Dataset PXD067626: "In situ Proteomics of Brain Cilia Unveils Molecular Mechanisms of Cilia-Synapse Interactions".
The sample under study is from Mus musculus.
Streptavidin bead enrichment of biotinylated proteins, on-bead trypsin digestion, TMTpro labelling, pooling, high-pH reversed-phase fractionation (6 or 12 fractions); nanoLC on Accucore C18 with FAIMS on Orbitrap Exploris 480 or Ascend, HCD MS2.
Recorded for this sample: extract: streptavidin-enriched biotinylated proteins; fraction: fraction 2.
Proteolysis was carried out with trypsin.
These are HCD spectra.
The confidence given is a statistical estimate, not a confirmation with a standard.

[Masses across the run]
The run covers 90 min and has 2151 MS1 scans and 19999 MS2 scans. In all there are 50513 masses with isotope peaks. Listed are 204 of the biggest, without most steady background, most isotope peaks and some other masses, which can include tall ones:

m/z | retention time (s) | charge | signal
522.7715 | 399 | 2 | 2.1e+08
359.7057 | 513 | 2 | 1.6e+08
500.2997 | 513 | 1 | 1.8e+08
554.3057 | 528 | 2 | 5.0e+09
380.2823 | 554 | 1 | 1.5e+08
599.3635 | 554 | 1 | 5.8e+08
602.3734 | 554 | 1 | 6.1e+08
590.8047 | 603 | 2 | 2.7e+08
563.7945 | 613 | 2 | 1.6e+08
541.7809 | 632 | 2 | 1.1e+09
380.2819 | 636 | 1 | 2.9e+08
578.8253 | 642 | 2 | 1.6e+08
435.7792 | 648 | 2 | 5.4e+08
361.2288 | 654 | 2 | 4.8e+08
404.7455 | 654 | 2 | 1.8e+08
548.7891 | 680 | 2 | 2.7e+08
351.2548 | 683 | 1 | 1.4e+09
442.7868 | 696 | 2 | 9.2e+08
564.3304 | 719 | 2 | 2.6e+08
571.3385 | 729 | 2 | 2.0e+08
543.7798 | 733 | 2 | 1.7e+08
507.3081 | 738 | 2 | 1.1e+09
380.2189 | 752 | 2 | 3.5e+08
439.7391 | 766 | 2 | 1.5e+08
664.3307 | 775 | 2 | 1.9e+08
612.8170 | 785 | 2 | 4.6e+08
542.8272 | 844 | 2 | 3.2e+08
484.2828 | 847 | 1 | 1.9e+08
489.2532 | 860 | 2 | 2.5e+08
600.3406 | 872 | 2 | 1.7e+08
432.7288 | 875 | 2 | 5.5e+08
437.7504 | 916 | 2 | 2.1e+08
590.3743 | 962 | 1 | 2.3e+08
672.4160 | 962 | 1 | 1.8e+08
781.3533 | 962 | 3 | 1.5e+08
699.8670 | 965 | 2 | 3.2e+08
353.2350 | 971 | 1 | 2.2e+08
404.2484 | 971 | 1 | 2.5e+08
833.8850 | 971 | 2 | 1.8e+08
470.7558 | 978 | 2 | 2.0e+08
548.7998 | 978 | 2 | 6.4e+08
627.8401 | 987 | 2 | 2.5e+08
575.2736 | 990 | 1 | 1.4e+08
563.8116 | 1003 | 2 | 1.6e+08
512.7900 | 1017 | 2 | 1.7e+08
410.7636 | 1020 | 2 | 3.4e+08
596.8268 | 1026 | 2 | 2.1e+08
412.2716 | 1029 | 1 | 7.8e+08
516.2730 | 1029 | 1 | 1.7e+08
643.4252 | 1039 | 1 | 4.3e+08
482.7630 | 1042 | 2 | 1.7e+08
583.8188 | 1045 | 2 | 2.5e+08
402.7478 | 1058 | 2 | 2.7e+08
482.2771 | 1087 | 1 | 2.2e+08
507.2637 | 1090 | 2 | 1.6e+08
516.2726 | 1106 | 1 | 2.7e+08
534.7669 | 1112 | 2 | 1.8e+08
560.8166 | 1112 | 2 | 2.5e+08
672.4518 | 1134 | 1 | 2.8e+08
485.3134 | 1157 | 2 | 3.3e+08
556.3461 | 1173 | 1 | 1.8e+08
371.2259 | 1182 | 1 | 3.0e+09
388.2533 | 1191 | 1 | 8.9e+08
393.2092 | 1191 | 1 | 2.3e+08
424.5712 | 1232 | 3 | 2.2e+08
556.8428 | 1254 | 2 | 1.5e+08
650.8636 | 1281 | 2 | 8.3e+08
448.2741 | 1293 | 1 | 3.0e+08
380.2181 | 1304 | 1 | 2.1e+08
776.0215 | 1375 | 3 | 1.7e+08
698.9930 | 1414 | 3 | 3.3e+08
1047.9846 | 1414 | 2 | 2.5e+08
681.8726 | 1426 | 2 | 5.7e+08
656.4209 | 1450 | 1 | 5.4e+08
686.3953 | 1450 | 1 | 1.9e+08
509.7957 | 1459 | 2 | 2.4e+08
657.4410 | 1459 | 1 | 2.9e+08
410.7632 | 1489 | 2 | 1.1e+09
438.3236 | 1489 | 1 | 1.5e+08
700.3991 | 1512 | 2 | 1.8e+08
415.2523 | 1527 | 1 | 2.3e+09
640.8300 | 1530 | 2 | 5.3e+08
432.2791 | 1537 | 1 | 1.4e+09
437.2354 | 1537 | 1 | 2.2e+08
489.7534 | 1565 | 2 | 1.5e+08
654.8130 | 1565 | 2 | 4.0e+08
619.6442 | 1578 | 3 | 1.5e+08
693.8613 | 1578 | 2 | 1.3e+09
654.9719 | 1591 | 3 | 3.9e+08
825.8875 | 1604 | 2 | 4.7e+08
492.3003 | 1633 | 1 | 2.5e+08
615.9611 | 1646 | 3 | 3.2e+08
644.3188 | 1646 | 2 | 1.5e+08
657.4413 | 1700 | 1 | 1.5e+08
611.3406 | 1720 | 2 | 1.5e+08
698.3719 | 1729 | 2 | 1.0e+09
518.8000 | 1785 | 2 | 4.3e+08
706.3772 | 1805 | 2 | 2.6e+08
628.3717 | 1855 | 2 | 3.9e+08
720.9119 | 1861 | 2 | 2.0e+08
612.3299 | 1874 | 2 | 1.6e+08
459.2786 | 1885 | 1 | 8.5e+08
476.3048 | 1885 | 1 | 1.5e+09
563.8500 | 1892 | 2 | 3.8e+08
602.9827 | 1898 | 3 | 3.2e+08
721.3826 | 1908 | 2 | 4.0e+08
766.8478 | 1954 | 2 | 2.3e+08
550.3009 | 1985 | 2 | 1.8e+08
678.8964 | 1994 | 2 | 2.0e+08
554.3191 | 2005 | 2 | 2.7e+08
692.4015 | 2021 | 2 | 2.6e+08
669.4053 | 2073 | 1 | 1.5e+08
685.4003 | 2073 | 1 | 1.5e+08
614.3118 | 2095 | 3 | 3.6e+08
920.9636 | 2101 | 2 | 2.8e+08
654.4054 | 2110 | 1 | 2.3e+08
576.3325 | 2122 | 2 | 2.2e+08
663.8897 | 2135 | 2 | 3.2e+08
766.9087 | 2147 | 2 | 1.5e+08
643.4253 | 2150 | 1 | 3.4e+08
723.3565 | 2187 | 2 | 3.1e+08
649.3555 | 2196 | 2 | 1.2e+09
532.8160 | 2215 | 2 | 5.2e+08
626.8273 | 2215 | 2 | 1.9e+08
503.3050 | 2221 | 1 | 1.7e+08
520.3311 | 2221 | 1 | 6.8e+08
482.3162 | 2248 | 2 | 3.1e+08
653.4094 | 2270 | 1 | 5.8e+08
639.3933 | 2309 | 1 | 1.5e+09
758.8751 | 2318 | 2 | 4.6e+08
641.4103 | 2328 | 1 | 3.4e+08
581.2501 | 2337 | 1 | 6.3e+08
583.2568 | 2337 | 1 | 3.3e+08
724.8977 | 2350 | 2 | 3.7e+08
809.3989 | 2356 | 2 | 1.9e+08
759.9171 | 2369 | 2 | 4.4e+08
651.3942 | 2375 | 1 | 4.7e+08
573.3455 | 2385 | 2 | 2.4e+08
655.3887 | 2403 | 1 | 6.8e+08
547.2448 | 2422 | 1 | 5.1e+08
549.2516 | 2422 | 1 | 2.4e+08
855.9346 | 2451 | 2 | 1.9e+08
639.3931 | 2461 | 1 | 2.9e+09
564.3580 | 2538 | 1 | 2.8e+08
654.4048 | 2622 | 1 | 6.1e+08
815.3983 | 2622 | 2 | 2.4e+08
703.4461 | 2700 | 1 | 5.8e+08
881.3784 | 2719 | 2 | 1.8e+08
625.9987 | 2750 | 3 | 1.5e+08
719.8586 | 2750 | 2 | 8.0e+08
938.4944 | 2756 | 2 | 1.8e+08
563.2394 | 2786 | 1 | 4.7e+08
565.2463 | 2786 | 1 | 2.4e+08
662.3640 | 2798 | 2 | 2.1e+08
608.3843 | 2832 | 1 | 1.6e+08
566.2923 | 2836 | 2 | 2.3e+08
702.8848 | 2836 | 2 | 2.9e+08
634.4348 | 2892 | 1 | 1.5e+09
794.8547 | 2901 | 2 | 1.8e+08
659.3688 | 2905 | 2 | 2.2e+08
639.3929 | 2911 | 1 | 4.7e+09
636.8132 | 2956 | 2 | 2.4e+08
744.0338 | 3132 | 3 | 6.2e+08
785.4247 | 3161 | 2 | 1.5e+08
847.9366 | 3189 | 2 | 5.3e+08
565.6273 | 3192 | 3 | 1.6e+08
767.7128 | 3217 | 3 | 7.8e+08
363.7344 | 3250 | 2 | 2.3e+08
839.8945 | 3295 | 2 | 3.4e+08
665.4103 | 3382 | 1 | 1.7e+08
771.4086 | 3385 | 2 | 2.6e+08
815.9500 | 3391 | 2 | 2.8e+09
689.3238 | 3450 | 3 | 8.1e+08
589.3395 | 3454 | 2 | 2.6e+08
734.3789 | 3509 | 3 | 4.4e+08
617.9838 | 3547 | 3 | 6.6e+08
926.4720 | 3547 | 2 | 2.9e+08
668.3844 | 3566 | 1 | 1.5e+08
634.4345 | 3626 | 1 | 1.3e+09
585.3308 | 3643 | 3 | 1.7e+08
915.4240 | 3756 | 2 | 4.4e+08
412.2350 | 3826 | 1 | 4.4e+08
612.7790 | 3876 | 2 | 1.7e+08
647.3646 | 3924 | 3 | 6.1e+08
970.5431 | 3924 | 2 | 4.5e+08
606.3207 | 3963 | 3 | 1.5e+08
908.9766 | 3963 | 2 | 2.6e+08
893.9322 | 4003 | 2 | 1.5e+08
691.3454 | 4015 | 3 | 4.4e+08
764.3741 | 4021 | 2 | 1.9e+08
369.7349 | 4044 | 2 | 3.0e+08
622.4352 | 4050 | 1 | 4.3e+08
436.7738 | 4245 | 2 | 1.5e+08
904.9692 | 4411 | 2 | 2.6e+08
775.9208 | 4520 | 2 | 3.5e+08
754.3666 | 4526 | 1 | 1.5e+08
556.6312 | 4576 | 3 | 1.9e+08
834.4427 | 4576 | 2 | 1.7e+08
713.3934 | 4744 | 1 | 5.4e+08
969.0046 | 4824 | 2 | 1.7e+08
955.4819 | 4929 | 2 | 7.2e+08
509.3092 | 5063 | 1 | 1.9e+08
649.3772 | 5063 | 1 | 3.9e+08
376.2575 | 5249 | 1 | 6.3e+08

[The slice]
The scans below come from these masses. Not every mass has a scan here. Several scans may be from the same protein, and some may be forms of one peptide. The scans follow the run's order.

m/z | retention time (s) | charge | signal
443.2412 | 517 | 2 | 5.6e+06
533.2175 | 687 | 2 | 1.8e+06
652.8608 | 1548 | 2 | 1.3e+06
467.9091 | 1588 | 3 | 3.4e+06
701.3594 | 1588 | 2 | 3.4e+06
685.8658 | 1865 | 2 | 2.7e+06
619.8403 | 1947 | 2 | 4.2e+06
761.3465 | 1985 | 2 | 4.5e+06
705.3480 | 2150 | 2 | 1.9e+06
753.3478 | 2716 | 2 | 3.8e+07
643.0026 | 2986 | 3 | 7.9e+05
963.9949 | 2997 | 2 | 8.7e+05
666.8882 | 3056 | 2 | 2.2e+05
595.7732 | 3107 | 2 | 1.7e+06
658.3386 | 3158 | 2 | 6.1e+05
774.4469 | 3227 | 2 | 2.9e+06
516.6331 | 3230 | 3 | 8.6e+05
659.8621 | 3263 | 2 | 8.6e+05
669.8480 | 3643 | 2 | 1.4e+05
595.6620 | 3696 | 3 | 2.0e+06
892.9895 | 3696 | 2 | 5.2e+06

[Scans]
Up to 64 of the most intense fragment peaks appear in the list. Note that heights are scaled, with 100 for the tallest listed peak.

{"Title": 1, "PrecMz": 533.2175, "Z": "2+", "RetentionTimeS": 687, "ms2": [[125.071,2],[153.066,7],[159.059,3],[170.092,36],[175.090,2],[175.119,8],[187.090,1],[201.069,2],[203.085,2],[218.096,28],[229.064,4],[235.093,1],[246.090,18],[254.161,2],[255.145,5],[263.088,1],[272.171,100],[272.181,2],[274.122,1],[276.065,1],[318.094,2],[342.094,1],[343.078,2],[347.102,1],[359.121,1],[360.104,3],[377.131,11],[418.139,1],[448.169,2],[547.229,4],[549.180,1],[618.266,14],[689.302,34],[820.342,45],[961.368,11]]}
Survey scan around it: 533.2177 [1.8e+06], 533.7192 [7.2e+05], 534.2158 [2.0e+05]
Best candidate: unassigned

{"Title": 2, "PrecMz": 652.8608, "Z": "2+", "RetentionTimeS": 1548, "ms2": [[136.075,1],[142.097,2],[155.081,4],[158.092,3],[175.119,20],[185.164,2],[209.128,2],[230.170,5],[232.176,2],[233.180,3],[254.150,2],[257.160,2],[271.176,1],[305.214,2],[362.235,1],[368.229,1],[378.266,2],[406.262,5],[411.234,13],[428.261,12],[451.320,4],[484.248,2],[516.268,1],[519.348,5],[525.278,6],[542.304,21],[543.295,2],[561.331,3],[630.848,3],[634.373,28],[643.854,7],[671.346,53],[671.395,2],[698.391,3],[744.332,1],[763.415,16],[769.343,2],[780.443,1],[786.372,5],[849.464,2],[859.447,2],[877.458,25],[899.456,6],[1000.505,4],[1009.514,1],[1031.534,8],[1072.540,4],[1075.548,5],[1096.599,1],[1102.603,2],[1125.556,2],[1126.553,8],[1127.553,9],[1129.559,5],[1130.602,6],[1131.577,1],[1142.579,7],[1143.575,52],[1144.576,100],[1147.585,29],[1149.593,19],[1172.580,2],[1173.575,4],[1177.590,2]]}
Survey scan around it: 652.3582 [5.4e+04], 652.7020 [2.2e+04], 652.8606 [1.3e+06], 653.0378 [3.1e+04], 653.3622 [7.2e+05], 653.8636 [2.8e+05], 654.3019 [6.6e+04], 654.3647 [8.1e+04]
Best candidate: (tmtpro)-TLDENPGVR (0.99)
From: Syntaxin-binding protein 3 (Stxbp3, Q60770)
Ions assigned:
* 671.346 = y6
* 634.373 = b3
* 877.458 = b5
* 542.304 = y5
* 175.119 = y1
* 763.415 = b4
* 411.234 = y4-17
* 428.261 = y4
* 1031.534 = b7
* 643.854 = parent-18(2+)
* 899.456 = y8
* 1130.602 = b8
* 525.278 = y5-17
* 406.262 = b1
* 519.348 = b2
* 786.372 = y7
* 155.081 = int(PG)
* 158.092 = y1-17
* 305.214 = cleaved tag
* 849.464 = a5
* 1102.603 = a8
* 254.150 = int(PGV)
* 769.343 = y7-17
* 257.160 = y2-17
* 378.266 = a1
* 859.447 = b5-18

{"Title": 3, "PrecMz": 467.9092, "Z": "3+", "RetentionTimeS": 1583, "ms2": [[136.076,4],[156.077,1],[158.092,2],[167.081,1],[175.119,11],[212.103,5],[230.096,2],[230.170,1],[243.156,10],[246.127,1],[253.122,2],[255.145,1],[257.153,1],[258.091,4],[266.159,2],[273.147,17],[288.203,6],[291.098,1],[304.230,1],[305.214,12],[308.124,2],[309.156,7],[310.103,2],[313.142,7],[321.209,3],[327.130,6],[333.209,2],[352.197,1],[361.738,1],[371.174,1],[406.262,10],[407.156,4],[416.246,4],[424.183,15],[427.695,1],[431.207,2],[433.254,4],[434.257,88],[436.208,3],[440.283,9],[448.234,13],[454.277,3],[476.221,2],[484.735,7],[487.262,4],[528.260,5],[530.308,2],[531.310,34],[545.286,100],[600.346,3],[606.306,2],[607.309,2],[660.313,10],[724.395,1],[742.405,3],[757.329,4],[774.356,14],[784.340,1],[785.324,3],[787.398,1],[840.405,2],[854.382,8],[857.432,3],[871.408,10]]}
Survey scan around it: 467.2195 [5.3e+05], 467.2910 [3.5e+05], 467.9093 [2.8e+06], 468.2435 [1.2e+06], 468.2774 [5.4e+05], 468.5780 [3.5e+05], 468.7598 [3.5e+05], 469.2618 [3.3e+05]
Best candidate: (tmtpro)-EPPNDPC(cam)LR (0.99)
From: Cytoplasmic FMR1-interacting protein 2 (Cyfip2, Q5SQX6)
Ions assigned:
* 545.286 = y4
* 434.257 = b1
* 531.310 = b2
* 273.147 = y4(2+)
* 424.183 = int(PPND)
* 774.356 = y6
* 448.234 = y3
* 305.214 = cleaved tag
* 175.119 = y1
* 406.262 = a1
* 660.313 = y5
* 871.408 = y7
* 854.382 = y7-17
* 309.156 = int(PPN)
* 484.735 = y8(2+)
* 327.130 = int(PND)
* 288.203 = y2
* 528.260 = y4-17
* 212.103 = int(PN)
* 258.091 = int(PC(cam))
* 757.329 = y6-17
* 857.432 = b5
* 742.405 = b4
* 436.208 = y7(2+)
* 476.221 = y8-17(2+)
* 431.207 = y3-17
* 840.405 = b5-17
* 230.096 = int(PC(cam)-28)
* 158.092 = y1-17
* 724.395 = b4-18
* 371.174 = int(PC(cam)L)
* 427.695 = y7-17(2+)

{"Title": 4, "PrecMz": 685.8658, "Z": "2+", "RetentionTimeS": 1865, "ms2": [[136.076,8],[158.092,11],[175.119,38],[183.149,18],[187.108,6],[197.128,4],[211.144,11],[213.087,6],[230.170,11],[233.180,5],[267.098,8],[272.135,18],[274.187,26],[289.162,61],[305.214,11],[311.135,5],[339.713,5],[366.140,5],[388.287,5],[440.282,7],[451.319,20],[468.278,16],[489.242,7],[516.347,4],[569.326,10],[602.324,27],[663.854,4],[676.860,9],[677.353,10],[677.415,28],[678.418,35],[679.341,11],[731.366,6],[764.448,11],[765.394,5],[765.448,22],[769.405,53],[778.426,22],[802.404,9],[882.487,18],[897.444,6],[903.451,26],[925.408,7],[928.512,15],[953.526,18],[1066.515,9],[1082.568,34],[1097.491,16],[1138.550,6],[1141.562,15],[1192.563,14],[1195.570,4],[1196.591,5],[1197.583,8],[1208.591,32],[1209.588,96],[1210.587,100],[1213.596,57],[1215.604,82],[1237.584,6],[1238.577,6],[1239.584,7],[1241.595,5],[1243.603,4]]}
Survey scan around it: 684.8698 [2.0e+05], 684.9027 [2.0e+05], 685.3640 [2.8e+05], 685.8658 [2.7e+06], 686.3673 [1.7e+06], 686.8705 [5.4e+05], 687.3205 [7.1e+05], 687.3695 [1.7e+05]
Best candidate: (tmtpro)-YTAEIAENR (0.99)
From: Receptor-type tyrosine-protein phosphatase eta (Ptprj, Q64455)
Ions assigned:
* 289.162 = y2
* 769.405 = b4
* 175.119 = y1
* 1082.568 = b7
* 602.324 = y5
* 903.451 = y8
* 953.526 = b6
* 882.487 = b5
* 272.135 = y2-17
* 468.278 = b1
* 158.092 = y1-17
* 305.214 = cleaved tag
* 677.353 = parent-17(2+)
* 569.326 = b2
* 802.404 = y7
* 676.860 = parent-18(2+)
* 136.076 = imm. Y
* 489.242 = y4
* 440.282 = a1
* 731.366 = y6

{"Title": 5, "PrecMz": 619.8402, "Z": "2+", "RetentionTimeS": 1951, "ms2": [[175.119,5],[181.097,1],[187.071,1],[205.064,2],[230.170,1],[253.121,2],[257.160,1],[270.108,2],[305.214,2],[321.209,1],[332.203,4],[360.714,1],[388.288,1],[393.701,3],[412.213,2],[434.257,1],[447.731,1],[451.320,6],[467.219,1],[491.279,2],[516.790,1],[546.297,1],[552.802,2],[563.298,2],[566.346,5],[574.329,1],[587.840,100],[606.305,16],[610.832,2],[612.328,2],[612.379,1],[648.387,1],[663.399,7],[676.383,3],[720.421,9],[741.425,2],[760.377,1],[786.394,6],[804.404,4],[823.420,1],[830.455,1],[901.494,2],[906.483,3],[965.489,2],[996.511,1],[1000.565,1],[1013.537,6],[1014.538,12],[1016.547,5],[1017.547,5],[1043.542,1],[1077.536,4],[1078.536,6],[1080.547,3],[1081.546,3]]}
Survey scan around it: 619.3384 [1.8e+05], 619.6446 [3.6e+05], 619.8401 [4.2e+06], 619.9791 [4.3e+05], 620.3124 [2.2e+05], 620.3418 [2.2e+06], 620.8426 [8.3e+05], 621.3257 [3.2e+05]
Best candidate: (tmtpro)-EELM(ox)AAVR (0.90)
From: 26S proteasome non-ATPase regulatory subunit 6 (Psmd6, Q99JI4)
Ions assigned:
* 587.840 = parent-64(2+)
* 175.119 = y1
* 676.383 = b3
* 901.494 = b6-64
* 563.298 = b2
* 965.489 = b6
* 305.214 = cleaved tag
* 741.425 = y7-64
* 610.832 = parent-18(2+)
* 257.160 = y2-17
* 612.379 = y6-64
* 1000.565 = b7-64
* 434.257 = b1
* 648.387 = a3
* 830.455 = b5-64
* 823.420 = b4

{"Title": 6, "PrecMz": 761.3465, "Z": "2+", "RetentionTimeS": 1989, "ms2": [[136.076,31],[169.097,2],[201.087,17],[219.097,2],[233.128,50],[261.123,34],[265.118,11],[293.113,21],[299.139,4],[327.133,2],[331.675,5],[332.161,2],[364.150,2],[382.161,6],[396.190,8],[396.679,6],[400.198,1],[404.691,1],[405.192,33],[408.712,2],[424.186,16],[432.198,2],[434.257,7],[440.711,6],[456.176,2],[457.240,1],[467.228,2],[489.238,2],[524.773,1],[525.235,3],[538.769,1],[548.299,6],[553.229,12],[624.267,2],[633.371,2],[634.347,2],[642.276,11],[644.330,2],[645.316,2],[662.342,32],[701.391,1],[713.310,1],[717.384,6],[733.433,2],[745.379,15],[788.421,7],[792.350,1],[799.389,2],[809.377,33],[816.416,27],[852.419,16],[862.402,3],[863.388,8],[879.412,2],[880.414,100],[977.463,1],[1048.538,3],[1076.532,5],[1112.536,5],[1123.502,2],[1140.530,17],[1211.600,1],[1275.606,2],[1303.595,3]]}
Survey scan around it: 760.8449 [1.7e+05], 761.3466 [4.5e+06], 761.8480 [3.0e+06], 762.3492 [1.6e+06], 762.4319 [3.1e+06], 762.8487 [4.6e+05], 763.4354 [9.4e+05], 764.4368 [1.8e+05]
Best candidate: (tmtpro)-ENNM(ox)APYYEA (0.99)
From: 26S proteasome non-ATPase regulatory subunit 6 (Psmd6, Q99JI4)
Ions assigned:
* 880.414 = b5
* 233.128 = int(PY-28)
* 261.123 = int(PY)
* 809.377 = b4
* 662.342 = b3
* 136.076 = imm. Y
* 816.416 = b5-64
* 293.113 = int(YE)
* 1140.530 = b7
* 201.087 = y2-18
* 852.419 = a5
* 424.186 = int(PYY)
* 745.379 = b4-64
* 553.229 = int(PYYE)
* 265.118 = int(YE-28)
* 642.276 = y5
* 863.388 = b5-17
* 434.257 = b1
* 548.299 = b2
* 382.161 = y3
* 1112.536 = a7
* 1076.532 = b7-64
* 299.139 = int(YY-28)
* 862.402 = b5-18
* 1303.595 = b8
* 634.347 = a3
* 219.097 = y2
* 332.161 = int(APY)
* 327.133 = int(YY)
* 624.267 = y5-18
* 1123.502 = b7-17
* 456.176 = int(YYE)
* 169.097 = int(AP)
* 364.150 = y3-18
* 645.316 = b3-17
* 644.330 = b3-18
* 1275.606 = a8
* 792.350 = b4-17
* 713.310 = y6
* 977.463 = b6

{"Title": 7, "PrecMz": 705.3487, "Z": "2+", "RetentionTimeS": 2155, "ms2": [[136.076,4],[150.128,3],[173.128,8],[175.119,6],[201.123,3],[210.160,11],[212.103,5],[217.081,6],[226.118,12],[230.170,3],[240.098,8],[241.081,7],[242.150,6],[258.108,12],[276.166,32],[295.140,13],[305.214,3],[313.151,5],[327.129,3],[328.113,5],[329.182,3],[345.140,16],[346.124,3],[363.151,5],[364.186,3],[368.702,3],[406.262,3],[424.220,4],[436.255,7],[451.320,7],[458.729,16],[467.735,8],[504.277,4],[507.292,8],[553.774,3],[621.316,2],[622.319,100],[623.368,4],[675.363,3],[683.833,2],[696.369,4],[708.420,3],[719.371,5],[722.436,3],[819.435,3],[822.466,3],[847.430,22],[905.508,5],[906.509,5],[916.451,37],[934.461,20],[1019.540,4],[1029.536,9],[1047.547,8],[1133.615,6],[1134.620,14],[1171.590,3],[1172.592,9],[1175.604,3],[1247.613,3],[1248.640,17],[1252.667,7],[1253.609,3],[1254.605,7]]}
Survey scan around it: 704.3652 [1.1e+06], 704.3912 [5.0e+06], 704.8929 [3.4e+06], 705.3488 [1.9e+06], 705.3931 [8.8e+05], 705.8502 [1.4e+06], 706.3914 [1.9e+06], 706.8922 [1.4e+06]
Best candidate: (tmtpro)-MADPQSIQES (0.99)
From: Cytoplasmic FMR1-interacting protein 2 (Cyfip2, Q5SQX6) (or a close relative)
Ions assigned:
* 622.319 = b3
* 916.451 = b6-18
* 847.430 = b5
* 934.461 = b6
* 345.140 = y3-18
* 295.140 = int(PQS-18)
* 226.118 = int(PQ)
* 258.108 = int(QE)
* 1029.536 = b7-18
* 173.128 = int(SI-28)
* 1047.547 = b7
* 507.292 = b2
* 240.098 = int(QE-18)
* 436.255 = b1
* 217.081 = y2-18
* 242.150 = int(IQ)
* 313.151 = int(PQS)
* 363.151 = y3
* 719.371 = b4
* 201.123 = int(SI)
* 819.435 = a5
* 305.214 = cleaved tag
* 329.182 = int(QSI)
* 346.124 = y3-17
* 1175.604 = b8

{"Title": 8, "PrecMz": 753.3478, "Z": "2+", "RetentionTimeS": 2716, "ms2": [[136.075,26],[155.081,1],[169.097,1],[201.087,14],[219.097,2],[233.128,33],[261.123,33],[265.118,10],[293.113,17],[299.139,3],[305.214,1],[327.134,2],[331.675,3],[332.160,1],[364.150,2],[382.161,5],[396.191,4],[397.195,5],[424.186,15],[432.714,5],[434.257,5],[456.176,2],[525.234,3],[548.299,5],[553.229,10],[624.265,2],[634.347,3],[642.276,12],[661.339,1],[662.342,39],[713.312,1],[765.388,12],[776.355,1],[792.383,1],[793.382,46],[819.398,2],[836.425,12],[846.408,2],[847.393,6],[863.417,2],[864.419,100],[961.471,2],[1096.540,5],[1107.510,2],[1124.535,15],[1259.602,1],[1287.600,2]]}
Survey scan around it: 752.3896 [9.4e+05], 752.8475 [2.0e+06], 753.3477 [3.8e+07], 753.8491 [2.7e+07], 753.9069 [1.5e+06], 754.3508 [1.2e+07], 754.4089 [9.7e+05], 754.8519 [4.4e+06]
Relative to scan 6, the neutral mass is about 16.00 Da lighter. Recurring here: scan 6's b1, b2, b3, y2, y3, y5 and y6. Shifted by that mass: that scan's b4 to 793.382, b5 to 864.419, b6 to 961.471, b7 to 1124.535, b8 to 1287.600.
Best candidate: (tmtpro)-ENNMAPYYEA (0.99)
From: 26S proteasome non-ATPase regulatory subunit 6 (Psmd6, Q99JI4)
Ions assigned:
* 864.419 = b5
* 793.382 = b4
* 662.342 = b3
* 261.123 = int(PY)
* 233.128 = int(PY-28)
* 136.075 = imm. Y
* 293.113 = int(YE)
* 424.186 = int(PYY)
* 1124.535 = b7
* 201.087 = y2-18
* 765.388 = a4
* 642.276 = y5
* 836.425 = a5
* 553.229 = int(PYYE)
* 265.118 = int(YE-28)
* 847.393 = b5-17
* 548.299 = b2
* 434.257 = b1
* 1096.540 = a7
* 382.161 = y3
* 299.139 = int(YY-28)
* 634.347 = a3
* 327.134 = int(YY)
* 219.097 = y2
* 456.176 = int(YYE)
* 364.150 = y3-18
* 1287.600 = b8
* 624.265 = y5-18
* 961.471 = b6
* 846.408 = b5-18
* 1107.510 = b7-17
* 776.355 = b4-17
* 169.097 = int(AP)
* 332.160 = int(APY)
* 305.214 = cleaved tag
* 1259.602 = a8
* 713.312 = y6

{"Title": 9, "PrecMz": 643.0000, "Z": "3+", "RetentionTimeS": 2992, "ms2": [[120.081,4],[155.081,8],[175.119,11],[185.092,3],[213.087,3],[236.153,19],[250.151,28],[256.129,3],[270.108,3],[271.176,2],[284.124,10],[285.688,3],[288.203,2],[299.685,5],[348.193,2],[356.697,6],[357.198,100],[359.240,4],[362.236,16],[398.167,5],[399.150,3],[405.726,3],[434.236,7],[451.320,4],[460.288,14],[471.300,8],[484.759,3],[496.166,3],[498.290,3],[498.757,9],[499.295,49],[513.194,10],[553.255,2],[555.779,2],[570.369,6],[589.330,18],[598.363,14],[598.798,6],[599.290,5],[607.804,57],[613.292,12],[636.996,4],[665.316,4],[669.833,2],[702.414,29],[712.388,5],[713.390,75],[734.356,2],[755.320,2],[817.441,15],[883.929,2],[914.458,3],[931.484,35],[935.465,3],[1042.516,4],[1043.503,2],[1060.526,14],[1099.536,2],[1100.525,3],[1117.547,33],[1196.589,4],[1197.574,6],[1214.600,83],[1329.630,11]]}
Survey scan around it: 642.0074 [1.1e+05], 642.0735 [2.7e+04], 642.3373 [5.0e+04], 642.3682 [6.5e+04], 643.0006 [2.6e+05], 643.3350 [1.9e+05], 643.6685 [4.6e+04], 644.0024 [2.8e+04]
Best candidate: (tmtpro)-GHVDPGENDLETALR (0.99)
From: Bis(5'-nucleosyl)-tetraphosphatase [asymmetrical] (Nudt2, P56380)
Ions assigned:
* 357.198 = b4(2+)
* 1214.600 = y11
* 713.390 = b4
* 607.804 = y11(2+)
* 499.295 = b2
* 931.484 = y8
* 1117.547 = y10
* 702.414 = y6
* 250.151 = b2(2+)
* 589.330 = y5
* 362.236 = b1
* 817.441 = y7
* 460.288 = y4
* 598.363 = b3
* 1060.526 = y9
* 613.292 = b9(2+)
* 175.119 = y1
* 1329.630 = y12
* 284.124 = int(PGE)
* 513.194 = int(PGEND)
* 498.757 = b7(2+)
* 471.300 = a2
* 155.081 = int(PG)
* 434.236 = b6(2+)
* 570.369 = a3
* 598.798 = y11-18(2+)
* 1197.574 = y11-17
* 599.290 = y11-17(2+)
* 299.685 = b3(2+)
* 398.167 = int(PGEN)
* 665.316 = y12(2+)
* 636.996 = parent-18(3+)
* 1196.589 = y11-18
* 359.240 = y3
* 1042.516 = y9-18
* 405.726 = b5(2+)
* 213.087 = int(DP)
* 1100.525 = y10-17
* 270.108 = int(DPG)
* 399.150 = int(DPGE)
* 185.092 = int(DP-28)
* 914.458 = y8-17
* 288.203 = y2
* 555.779 = b8(2+)
* 1099.536 = y10-18
* 734.356 = b11(2+)
* 1043.503 = y9-17
* 271.176 = y2-17
* 348.193 = b4-18(2+)
* 669.833 = b10(2+)

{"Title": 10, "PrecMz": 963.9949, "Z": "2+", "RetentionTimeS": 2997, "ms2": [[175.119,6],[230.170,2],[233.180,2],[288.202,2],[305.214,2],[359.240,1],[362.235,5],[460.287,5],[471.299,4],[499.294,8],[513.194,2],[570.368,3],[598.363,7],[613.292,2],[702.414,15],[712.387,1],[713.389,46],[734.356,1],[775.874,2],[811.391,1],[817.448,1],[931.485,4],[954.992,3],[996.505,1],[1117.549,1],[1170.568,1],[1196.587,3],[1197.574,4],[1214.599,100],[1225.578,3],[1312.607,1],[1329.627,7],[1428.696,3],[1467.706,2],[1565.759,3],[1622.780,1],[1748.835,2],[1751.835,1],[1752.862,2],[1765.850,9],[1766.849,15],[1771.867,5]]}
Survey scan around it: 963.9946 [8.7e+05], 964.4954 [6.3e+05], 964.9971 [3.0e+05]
Same neutral mass as scan 9, at another charge and at about the same time. The peaks in common include that scan's y3, y4, y6, y7, y8, y10, y11 and y12.
Best candidate: (tmtpro)-GHVDPGENDLETALR (0.99)
From: Bis(5'-nucleosyl)-tetraphosphatase [asymmetrical] (Nudt2, P56380)
Ions assigned:
* 1214.599 = y11
* 713.389 = b4
* 702.414 = y6
* 499.294 = b2
* 1329.627 = y12
* 598.363 = b3
* 175.119 = y1
* 460.287 = y4
* 362.235 = b1
* 1197.574 = y11-17
* 931.485 = y8
* 471.299 = a2
* 1225.578 = b9
* 1428.696 = y13
* 954.992 = parent-18(2+)
* 1196.587 = y11-18
* 570.368 = a3
* 1565.759 = y14
* 305.214 = cleaved tag
* 513.194 = int(PGEND)
* 288.202 = y2
* 613.292 = b9(2+)
* 775.874 = b12-18(2+)
* 1467.706 = b11
* 1752.862 = b14
* 734.356 = b11(2+)
* 359.240 = y3
* 996.505 = b7
* 1117.549 = y10
* 811.391 = b13-18(2+)
* 1312.607 = y12-17
* 817.448 = y7

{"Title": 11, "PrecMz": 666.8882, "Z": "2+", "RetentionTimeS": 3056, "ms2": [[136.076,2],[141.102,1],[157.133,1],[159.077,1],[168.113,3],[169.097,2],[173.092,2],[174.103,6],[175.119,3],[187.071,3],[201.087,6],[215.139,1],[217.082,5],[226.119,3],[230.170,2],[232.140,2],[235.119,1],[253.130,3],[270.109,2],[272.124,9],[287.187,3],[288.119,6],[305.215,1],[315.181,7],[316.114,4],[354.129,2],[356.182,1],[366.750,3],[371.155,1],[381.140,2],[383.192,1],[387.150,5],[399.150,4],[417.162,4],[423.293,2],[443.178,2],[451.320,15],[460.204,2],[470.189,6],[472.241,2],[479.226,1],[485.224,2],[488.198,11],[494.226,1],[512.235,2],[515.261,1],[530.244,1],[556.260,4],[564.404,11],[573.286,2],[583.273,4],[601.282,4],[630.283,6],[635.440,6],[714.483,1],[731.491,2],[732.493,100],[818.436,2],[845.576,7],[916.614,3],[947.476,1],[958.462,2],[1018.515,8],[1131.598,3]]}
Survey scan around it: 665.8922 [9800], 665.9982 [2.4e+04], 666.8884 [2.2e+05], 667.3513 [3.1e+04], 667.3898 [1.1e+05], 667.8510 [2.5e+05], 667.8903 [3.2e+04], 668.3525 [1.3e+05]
Best candidate: TDAEALPALK(tmtpro) (0.99)
From: Bifunctional 3'-phosphoadenosine 5'-phosphosulfate synthase 1 (Papss1, Q60967)
Ions assigned:
* 732.493 = y4
* 451.320 = y1
* 488.198 = b5
* 564.404 = y2
* 272.124 = int(AEA)
* 845.576 = y5
* 635.440 = y3
* 201.087 = int(AE)
* 470.189 = b5-18
* 288.119 = b3
* 387.150 = int(DAEA)
* 217.082 = b2
* 583.273 = b6-18
* 601.282 = b6
* 316.114 = int(DAE)
* 417.162 = b4
* 399.150 = b4-18
* 916.614 = y6
* 187.071 = int(DA)
* 169.097 = int(PA)
* 270.109 = b3-18
* 423.293 = y5(2+)
* 460.204 = a5
* 173.092 = int(AE-28)
* 573.286 = a6
* 305.215 = cleaved tag
* 159.077 = int(DA-28)
* 141.102 = int(PA-28)
* 714.483 = y4-18

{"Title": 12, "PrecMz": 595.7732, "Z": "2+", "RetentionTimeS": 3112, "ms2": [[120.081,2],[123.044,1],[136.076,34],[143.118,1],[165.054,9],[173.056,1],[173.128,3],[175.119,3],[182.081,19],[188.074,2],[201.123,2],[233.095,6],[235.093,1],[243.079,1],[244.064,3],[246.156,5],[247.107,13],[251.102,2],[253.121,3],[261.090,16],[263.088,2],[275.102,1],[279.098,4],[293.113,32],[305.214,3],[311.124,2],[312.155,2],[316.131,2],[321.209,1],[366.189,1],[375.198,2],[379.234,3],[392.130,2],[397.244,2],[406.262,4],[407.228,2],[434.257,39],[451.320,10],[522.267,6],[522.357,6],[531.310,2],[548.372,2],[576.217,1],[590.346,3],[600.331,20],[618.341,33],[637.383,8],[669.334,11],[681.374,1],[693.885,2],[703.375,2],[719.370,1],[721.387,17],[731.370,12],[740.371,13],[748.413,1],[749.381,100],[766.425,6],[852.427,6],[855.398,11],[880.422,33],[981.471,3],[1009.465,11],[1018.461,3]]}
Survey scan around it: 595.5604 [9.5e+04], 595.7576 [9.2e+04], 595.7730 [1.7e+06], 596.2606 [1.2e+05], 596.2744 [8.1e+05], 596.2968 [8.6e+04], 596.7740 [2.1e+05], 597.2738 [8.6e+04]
Best candidate: (tmtpro)-EPSMMEY (0.99)
From: Cytoplasmic FMR1-interacting protein 2 (Cyfip2, Q5SQX6)
Ions assigned:
* 749.381 = b4
* 434.257 = b1
* 136.076 = imm. Y
* 880.422 = b5
* 618.341 = b3
* 293.113 = y2-18
* 600.331 = b3-18
* 182.081 = y1
* 721.387 = a4
* 261.090 = int(ME)
* 731.370 = b4-18
* 1009.465 = b6
* 852.427 = a5
* 233.095 = int(ME-28)
* 406.262 = a1
* 981.471 = a6
* 305.214 = cleaved tag
* 590.346 = a3
* 311.124 = y2
* 263.088 = int(MM)
* 392.130 = int(MME)
* 316.131 = int(PSM)
* 531.310 = b2
* 235.093 = int(MM-28)
* 243.079 = int(ME-18)
* 576.217 = int(PSMME)

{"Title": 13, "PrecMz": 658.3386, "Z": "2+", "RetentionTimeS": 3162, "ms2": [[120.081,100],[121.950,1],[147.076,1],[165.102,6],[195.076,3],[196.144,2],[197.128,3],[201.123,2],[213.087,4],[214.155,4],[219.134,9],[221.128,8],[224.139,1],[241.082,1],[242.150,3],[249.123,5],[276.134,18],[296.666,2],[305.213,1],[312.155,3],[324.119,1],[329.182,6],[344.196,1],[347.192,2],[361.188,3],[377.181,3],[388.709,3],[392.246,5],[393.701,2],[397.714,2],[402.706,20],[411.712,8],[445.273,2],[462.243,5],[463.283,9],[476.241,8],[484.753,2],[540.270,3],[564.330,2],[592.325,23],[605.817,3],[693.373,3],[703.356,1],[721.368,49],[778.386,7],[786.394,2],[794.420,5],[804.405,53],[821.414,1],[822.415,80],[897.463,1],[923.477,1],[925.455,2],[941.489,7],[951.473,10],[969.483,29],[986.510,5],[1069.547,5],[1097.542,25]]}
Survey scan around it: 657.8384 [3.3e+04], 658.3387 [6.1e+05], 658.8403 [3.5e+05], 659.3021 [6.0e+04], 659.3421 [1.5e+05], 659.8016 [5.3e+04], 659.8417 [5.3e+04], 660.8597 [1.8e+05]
Best candidate: (tmtpro)-SAEETFQLS (0.99)
From: Syntaxin-binding protein 3 (Stxbp3, Q60770)
Ions assigned:
* 120.081 = imm. F
* 822.415 = b5
* 804.405 = b5-18
* 721.368 = b4
* 969.483 = b6
* 1097.542 = b7
* 592.325 = b3
* 276.134 = int(FQ)
* 951.473 = b6-18
* 463.283 = b2
* 219.134 = y2
* 221.128 = int(TF-28)
* 941.489 = a6
* 329.182 = y3-18
* 392.246 = b1
* 794.420 = a5
* 1069.547 = a7
* 249.123 = int(TF)
* 214.155 = int(QL-28)
* 693.373 = a4
* 242.150 = int(QL)
* 377.181 = int(TFQ)
* 201.123 = y2-18
* 347.192 = y3
* 445.273 = b2-18
* 564.330 = a3
* 703.356 = b4-18
* 305.213 = cleaved tag

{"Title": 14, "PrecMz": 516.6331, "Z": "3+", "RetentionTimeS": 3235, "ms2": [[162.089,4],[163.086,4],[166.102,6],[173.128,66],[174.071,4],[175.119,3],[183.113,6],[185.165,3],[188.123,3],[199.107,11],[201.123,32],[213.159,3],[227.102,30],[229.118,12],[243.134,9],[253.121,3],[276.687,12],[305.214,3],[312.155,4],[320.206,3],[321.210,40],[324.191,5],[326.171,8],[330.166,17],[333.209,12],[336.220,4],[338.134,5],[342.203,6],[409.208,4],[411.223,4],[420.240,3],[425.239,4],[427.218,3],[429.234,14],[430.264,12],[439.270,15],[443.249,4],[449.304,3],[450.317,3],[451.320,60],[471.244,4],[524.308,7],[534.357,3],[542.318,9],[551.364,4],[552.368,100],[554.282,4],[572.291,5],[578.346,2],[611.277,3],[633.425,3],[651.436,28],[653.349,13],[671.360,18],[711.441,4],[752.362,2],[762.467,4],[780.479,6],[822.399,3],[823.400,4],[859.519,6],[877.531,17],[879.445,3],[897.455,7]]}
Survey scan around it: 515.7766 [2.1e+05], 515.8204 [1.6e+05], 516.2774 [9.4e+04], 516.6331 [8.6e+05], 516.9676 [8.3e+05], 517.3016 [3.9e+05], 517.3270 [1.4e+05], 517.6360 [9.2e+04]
Best candidate: TVEVLEPEVTK(tmtpro) (0.99)
From: Cytoplasmic FMR1-interacting protein 2 (Cyfip2, Q5SQX6) (or a close relative)
Ions assigned:
* 552.368 = y2
* 173.128 = a2
* 451.320 = y1
* 201.123 = b2
* 227.102 = int(EP)
* 651.436 = y3
* 671.360 = b6
* 330.166 = b3
* 877.531 = y5
* 439.270 = y5(2+)
* 429.234 = b4
* 653.349 = b6-18
* 276.687 = y2(2+)
* 229.118 = int(VE)
* 430.264 = y5-18(2+)
* 199.107 = int(EP-28)
* 243.134 = int(LE)
* 542.318 = b5
* 326.171 = int(PEV)
* 897.455 = b8
* 524.308 = b5-18
* 342.203 = int(EVL)
* 780.479 = y4
* 183.113 = b2-18
* 859.519 = y5-18
* 324.191 = int(EVL-18)
* 471.244 = int(EVLE)
* 762.467 = y4-18
* 312.155 = b3-18
* 411.223 = b4-18
* 427.218 = int(PEVT)
* 213.159 = int(VL)
* 879.445 = b8-18
* 633.425 = y3-18
* 534.357 = y2-18
* 305.214 = cleaved tag
* 185.165 = int(VL-28)

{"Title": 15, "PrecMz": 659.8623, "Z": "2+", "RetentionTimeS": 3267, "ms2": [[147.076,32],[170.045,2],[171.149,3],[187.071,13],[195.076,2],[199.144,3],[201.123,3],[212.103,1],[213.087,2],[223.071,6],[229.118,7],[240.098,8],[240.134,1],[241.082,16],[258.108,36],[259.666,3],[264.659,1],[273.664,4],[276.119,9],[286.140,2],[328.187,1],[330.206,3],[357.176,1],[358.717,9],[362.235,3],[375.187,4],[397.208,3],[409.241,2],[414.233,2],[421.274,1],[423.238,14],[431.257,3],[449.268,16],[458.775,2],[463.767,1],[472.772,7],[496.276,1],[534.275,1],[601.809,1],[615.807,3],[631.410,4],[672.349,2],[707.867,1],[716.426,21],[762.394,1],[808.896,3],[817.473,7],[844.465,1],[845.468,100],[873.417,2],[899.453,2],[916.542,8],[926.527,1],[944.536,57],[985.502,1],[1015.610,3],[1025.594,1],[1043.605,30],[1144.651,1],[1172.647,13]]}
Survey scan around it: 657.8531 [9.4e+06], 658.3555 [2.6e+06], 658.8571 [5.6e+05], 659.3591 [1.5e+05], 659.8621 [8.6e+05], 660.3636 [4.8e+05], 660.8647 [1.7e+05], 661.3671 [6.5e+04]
Best candidate: (tmtpro)-GSPLGEVVEQ (0.99)
From: Small ribosomal subunit protein mS29 (Dap3, Q9ER88)
Ions assigned:
* 845.468 = b6
* 944.536 = b7
* 258.108 = y2-18
* 147.076 = y1
* 1043.605 = b8
* 716.426 = b5
* 449.268 = b2
* 1172.647 = b9
* 187.071 = int(GE)
* 276.119 = y2
* 916.542 = a7
* 817.473 = a6
* 229.118 = int(EV)
* 375.187 = y3
* 1015.610 = a8
* 171.149 = int(VV-28)
* 201.123 = int(EV-28)
* 362.235 = b1
* 199.144 = int(VV)
* 431.257 = b2-18
* 397.208 = int(PLGE)
* 286.140 = int(GEV)
* 328.187 = int(EVV)
* 357.176 = y3-18
* 926.527 = b7-18
* 1144.651 = a9
* 421.274 = a2
* 1025.594 = b8-18
* 496.276 = int(PLGEV)

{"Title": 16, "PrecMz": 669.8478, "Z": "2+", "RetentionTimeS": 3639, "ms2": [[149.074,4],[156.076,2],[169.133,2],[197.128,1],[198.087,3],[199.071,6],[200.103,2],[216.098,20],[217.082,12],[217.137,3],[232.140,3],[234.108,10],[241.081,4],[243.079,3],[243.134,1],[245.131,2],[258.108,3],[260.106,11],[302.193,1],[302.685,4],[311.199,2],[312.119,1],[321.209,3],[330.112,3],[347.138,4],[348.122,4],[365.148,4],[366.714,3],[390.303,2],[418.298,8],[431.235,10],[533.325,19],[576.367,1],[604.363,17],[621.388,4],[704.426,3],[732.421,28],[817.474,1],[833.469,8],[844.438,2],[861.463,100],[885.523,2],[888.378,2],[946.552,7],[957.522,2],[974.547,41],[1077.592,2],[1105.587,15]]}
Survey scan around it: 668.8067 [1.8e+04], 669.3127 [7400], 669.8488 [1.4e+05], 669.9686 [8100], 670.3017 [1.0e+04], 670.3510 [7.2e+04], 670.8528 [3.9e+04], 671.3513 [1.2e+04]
Best candidate: (tmtpro)-IDAQEIMQS (0.99)
From: Isoform 4 of Mitochondrial adenyl nucleotide antiporter SLC25A25 (Slc25a25, A2ASZ8-4) (or a close relative)
Ions assigned:
* 861.463 = b5
* 974.547 = b6
* 732.421 = b4
* 216.098 = y2-18
* 533.325 = b2
* 604.363 = b3
* 1105.587 = b7
* 217.082 = y2-17
* 260.106 = int(MQ)
* 234.108 = y2
* 833.469 = a5
* 418.298 = b1
* 946.552 = a6
* 365.148 = y3
* 347.138 = y3-18
* 348.122 = y3-17
* 258.108 = int(QE)
* 704.426 = a4
* 217.137 = int(IM-28)
* 957.522 = b6-17
* 200.103 = int(AQ)
* 390.303 = a1
* 245.131 = int(IM)
* 844.438 = b5-17
* 1077.592 = a7
* 576.367 = a3
* 243.134 = int(EI)

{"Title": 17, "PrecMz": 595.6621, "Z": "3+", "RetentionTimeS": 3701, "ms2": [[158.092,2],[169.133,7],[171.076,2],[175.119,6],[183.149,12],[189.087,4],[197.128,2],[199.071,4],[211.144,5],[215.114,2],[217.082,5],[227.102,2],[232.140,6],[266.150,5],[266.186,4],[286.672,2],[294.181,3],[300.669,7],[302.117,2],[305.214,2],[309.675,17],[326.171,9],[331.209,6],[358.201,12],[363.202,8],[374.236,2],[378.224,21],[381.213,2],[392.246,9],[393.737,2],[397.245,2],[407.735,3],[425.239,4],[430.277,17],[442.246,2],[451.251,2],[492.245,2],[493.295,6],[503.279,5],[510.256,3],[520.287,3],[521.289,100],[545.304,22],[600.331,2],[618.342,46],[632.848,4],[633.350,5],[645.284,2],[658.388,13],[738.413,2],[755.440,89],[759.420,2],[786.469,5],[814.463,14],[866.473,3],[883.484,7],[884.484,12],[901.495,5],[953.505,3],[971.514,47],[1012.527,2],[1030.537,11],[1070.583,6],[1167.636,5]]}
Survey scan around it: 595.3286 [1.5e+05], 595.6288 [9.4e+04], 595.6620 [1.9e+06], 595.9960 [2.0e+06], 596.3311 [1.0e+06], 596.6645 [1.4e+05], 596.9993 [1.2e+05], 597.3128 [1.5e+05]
Best candidate: (tmtpro)-SEPPVSEPLDVVGR (0.99)
From: Phosphofurin acidic cluster sorting protein 1 (Pacs1, Q8K212)
Ions assigned:
* 521.289 = b2
* 755.440 = y7
* 971.514 = y9
* 618.342 = b3
* 545.304 = y5
* 378.224 = y7(2+)
* 430.277 = y4
* 814.463 = b5
* 658.388 = y6
* 183.149 = int(PL-28)
* 884.484 = y8
* 1030.537 = b7
* 326.171 = int(PLD)
* 392.246 = b1
* 883.484 = b6-18
* 169.133 = int(PV-28)
* 1070.583 = y10
* 331.209 = y3
* 175.119 = y1
* 232.140 = y2
* 493.295 = a2
* 786.469 = a5
* 1167.636 = y11
* 503.279 = b2-18
* 901.495 = b6
* 217.082 = int(SE)
* 211.144 = int(PL)
* 633.350 = y12(2+) iso1
* 199.071 = int(SE-18)
* 632.848 = y12(2+)
* 189.087 = int(SE-28)
* 425.239 = int(PLDV)
* 866.473 = y8-18
* 294.181 = int(PPV)
* 510.256 = int(PPVSE)
* 953.505 = y9-18
* 1012.527 = b7-18
* 738.413 = y7-17
* 305.214 = cleaved tag
* 381.213 = int(PPVS)
* 158.092 = y1-17
* 227.102 = int(EP)
* 197.128 = int(PV)
* 215.114 = y2-17
* 600.331 = b3-18

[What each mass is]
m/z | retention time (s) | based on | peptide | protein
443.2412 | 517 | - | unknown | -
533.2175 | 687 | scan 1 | unknown | -
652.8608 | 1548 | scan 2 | (tmtpro)-TLDENPGVR | Stxbp3
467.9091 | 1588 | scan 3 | (tmtpro)-EPPNDPC(cam)LR | Cyfip2
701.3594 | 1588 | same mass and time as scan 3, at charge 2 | (tmtpro)-EPPNDPC(cam)LR | Cyfip2
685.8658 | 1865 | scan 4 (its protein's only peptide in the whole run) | (tmtpro)-YTAEIAENR | Ptprj (rests on one peptide)
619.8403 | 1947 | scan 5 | (tmtpro)-EELM(ox)AAVR | Psmd6
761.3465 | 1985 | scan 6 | (tmtpro)-ENNM(ox)APYYEA | Psmd6
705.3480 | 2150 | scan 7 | (tmtpro)-MADPQSIQES | Cyfip2 (or a close relative)
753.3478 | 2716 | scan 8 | (tmtpro)-ENNMAPYYEA | Psmd6
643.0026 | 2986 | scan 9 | (tmtpro)-GHVDPGENDLETALR | Nudt2
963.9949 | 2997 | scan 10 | (tmtpro)-GHVDPGENDLETALR | Nudt2
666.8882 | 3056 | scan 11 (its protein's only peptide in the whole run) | TDAEALPALK(tmtpro) | Papss1 (rests on one peptide)
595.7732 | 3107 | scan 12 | (tmtpro)-EPSMMEY | Cyfip2
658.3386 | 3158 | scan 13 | (tmtpro)-SAEETFQLS | Stxbp3
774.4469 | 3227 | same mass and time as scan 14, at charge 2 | TVEVLEPEVTK(tmtpro) | Cyfip2 (or a close relative)
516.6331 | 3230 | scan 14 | TVEVLEPEVTK(tmtpro) | Cyfip2 (or a close relative)
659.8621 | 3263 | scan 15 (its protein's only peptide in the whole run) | (tmtpro)-GSPLGEVVEQ | Dap3 (rests on one peptide)
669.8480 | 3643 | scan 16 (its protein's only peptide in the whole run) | (tmtpro)-IDAQEIMQS | Slc25a25 (or a close relative) (rests on one peptide)
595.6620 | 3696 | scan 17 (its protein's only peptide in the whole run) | (tmtpro)-SEPPVSEPLDVVGR | Pacs1 (rests on one peptide)
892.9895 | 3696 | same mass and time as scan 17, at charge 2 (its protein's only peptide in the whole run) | (tmtpro)-SEPPVSEPLDVVGR | Pacs1 (rests on one peptide)

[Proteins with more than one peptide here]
- Scans 2 and 13: 2 peptides of Syntaxin-binding protein 3 (Stxbp3, Q60770). These scans cover residues 187-195 and 464-472 of its 592 residues.
- Scans 3, 7, 12 and 14: 4 peptides of Cytoplasmic FMR1-interacting protein 2 (Cyfip2, Q5SQX6). These scans cover residues 111-121, 198-207, 525-533 and 656-662 of its 1253 residues. 2 of the peptides could also come from a close relative.
- Scans 5, 6 and 8: 2 peptides of 26S proteasome non-ATPase regulatory subunit 6 (Psmd6, Q99JI4). These scans cover residues 39-56 of its 389 residues.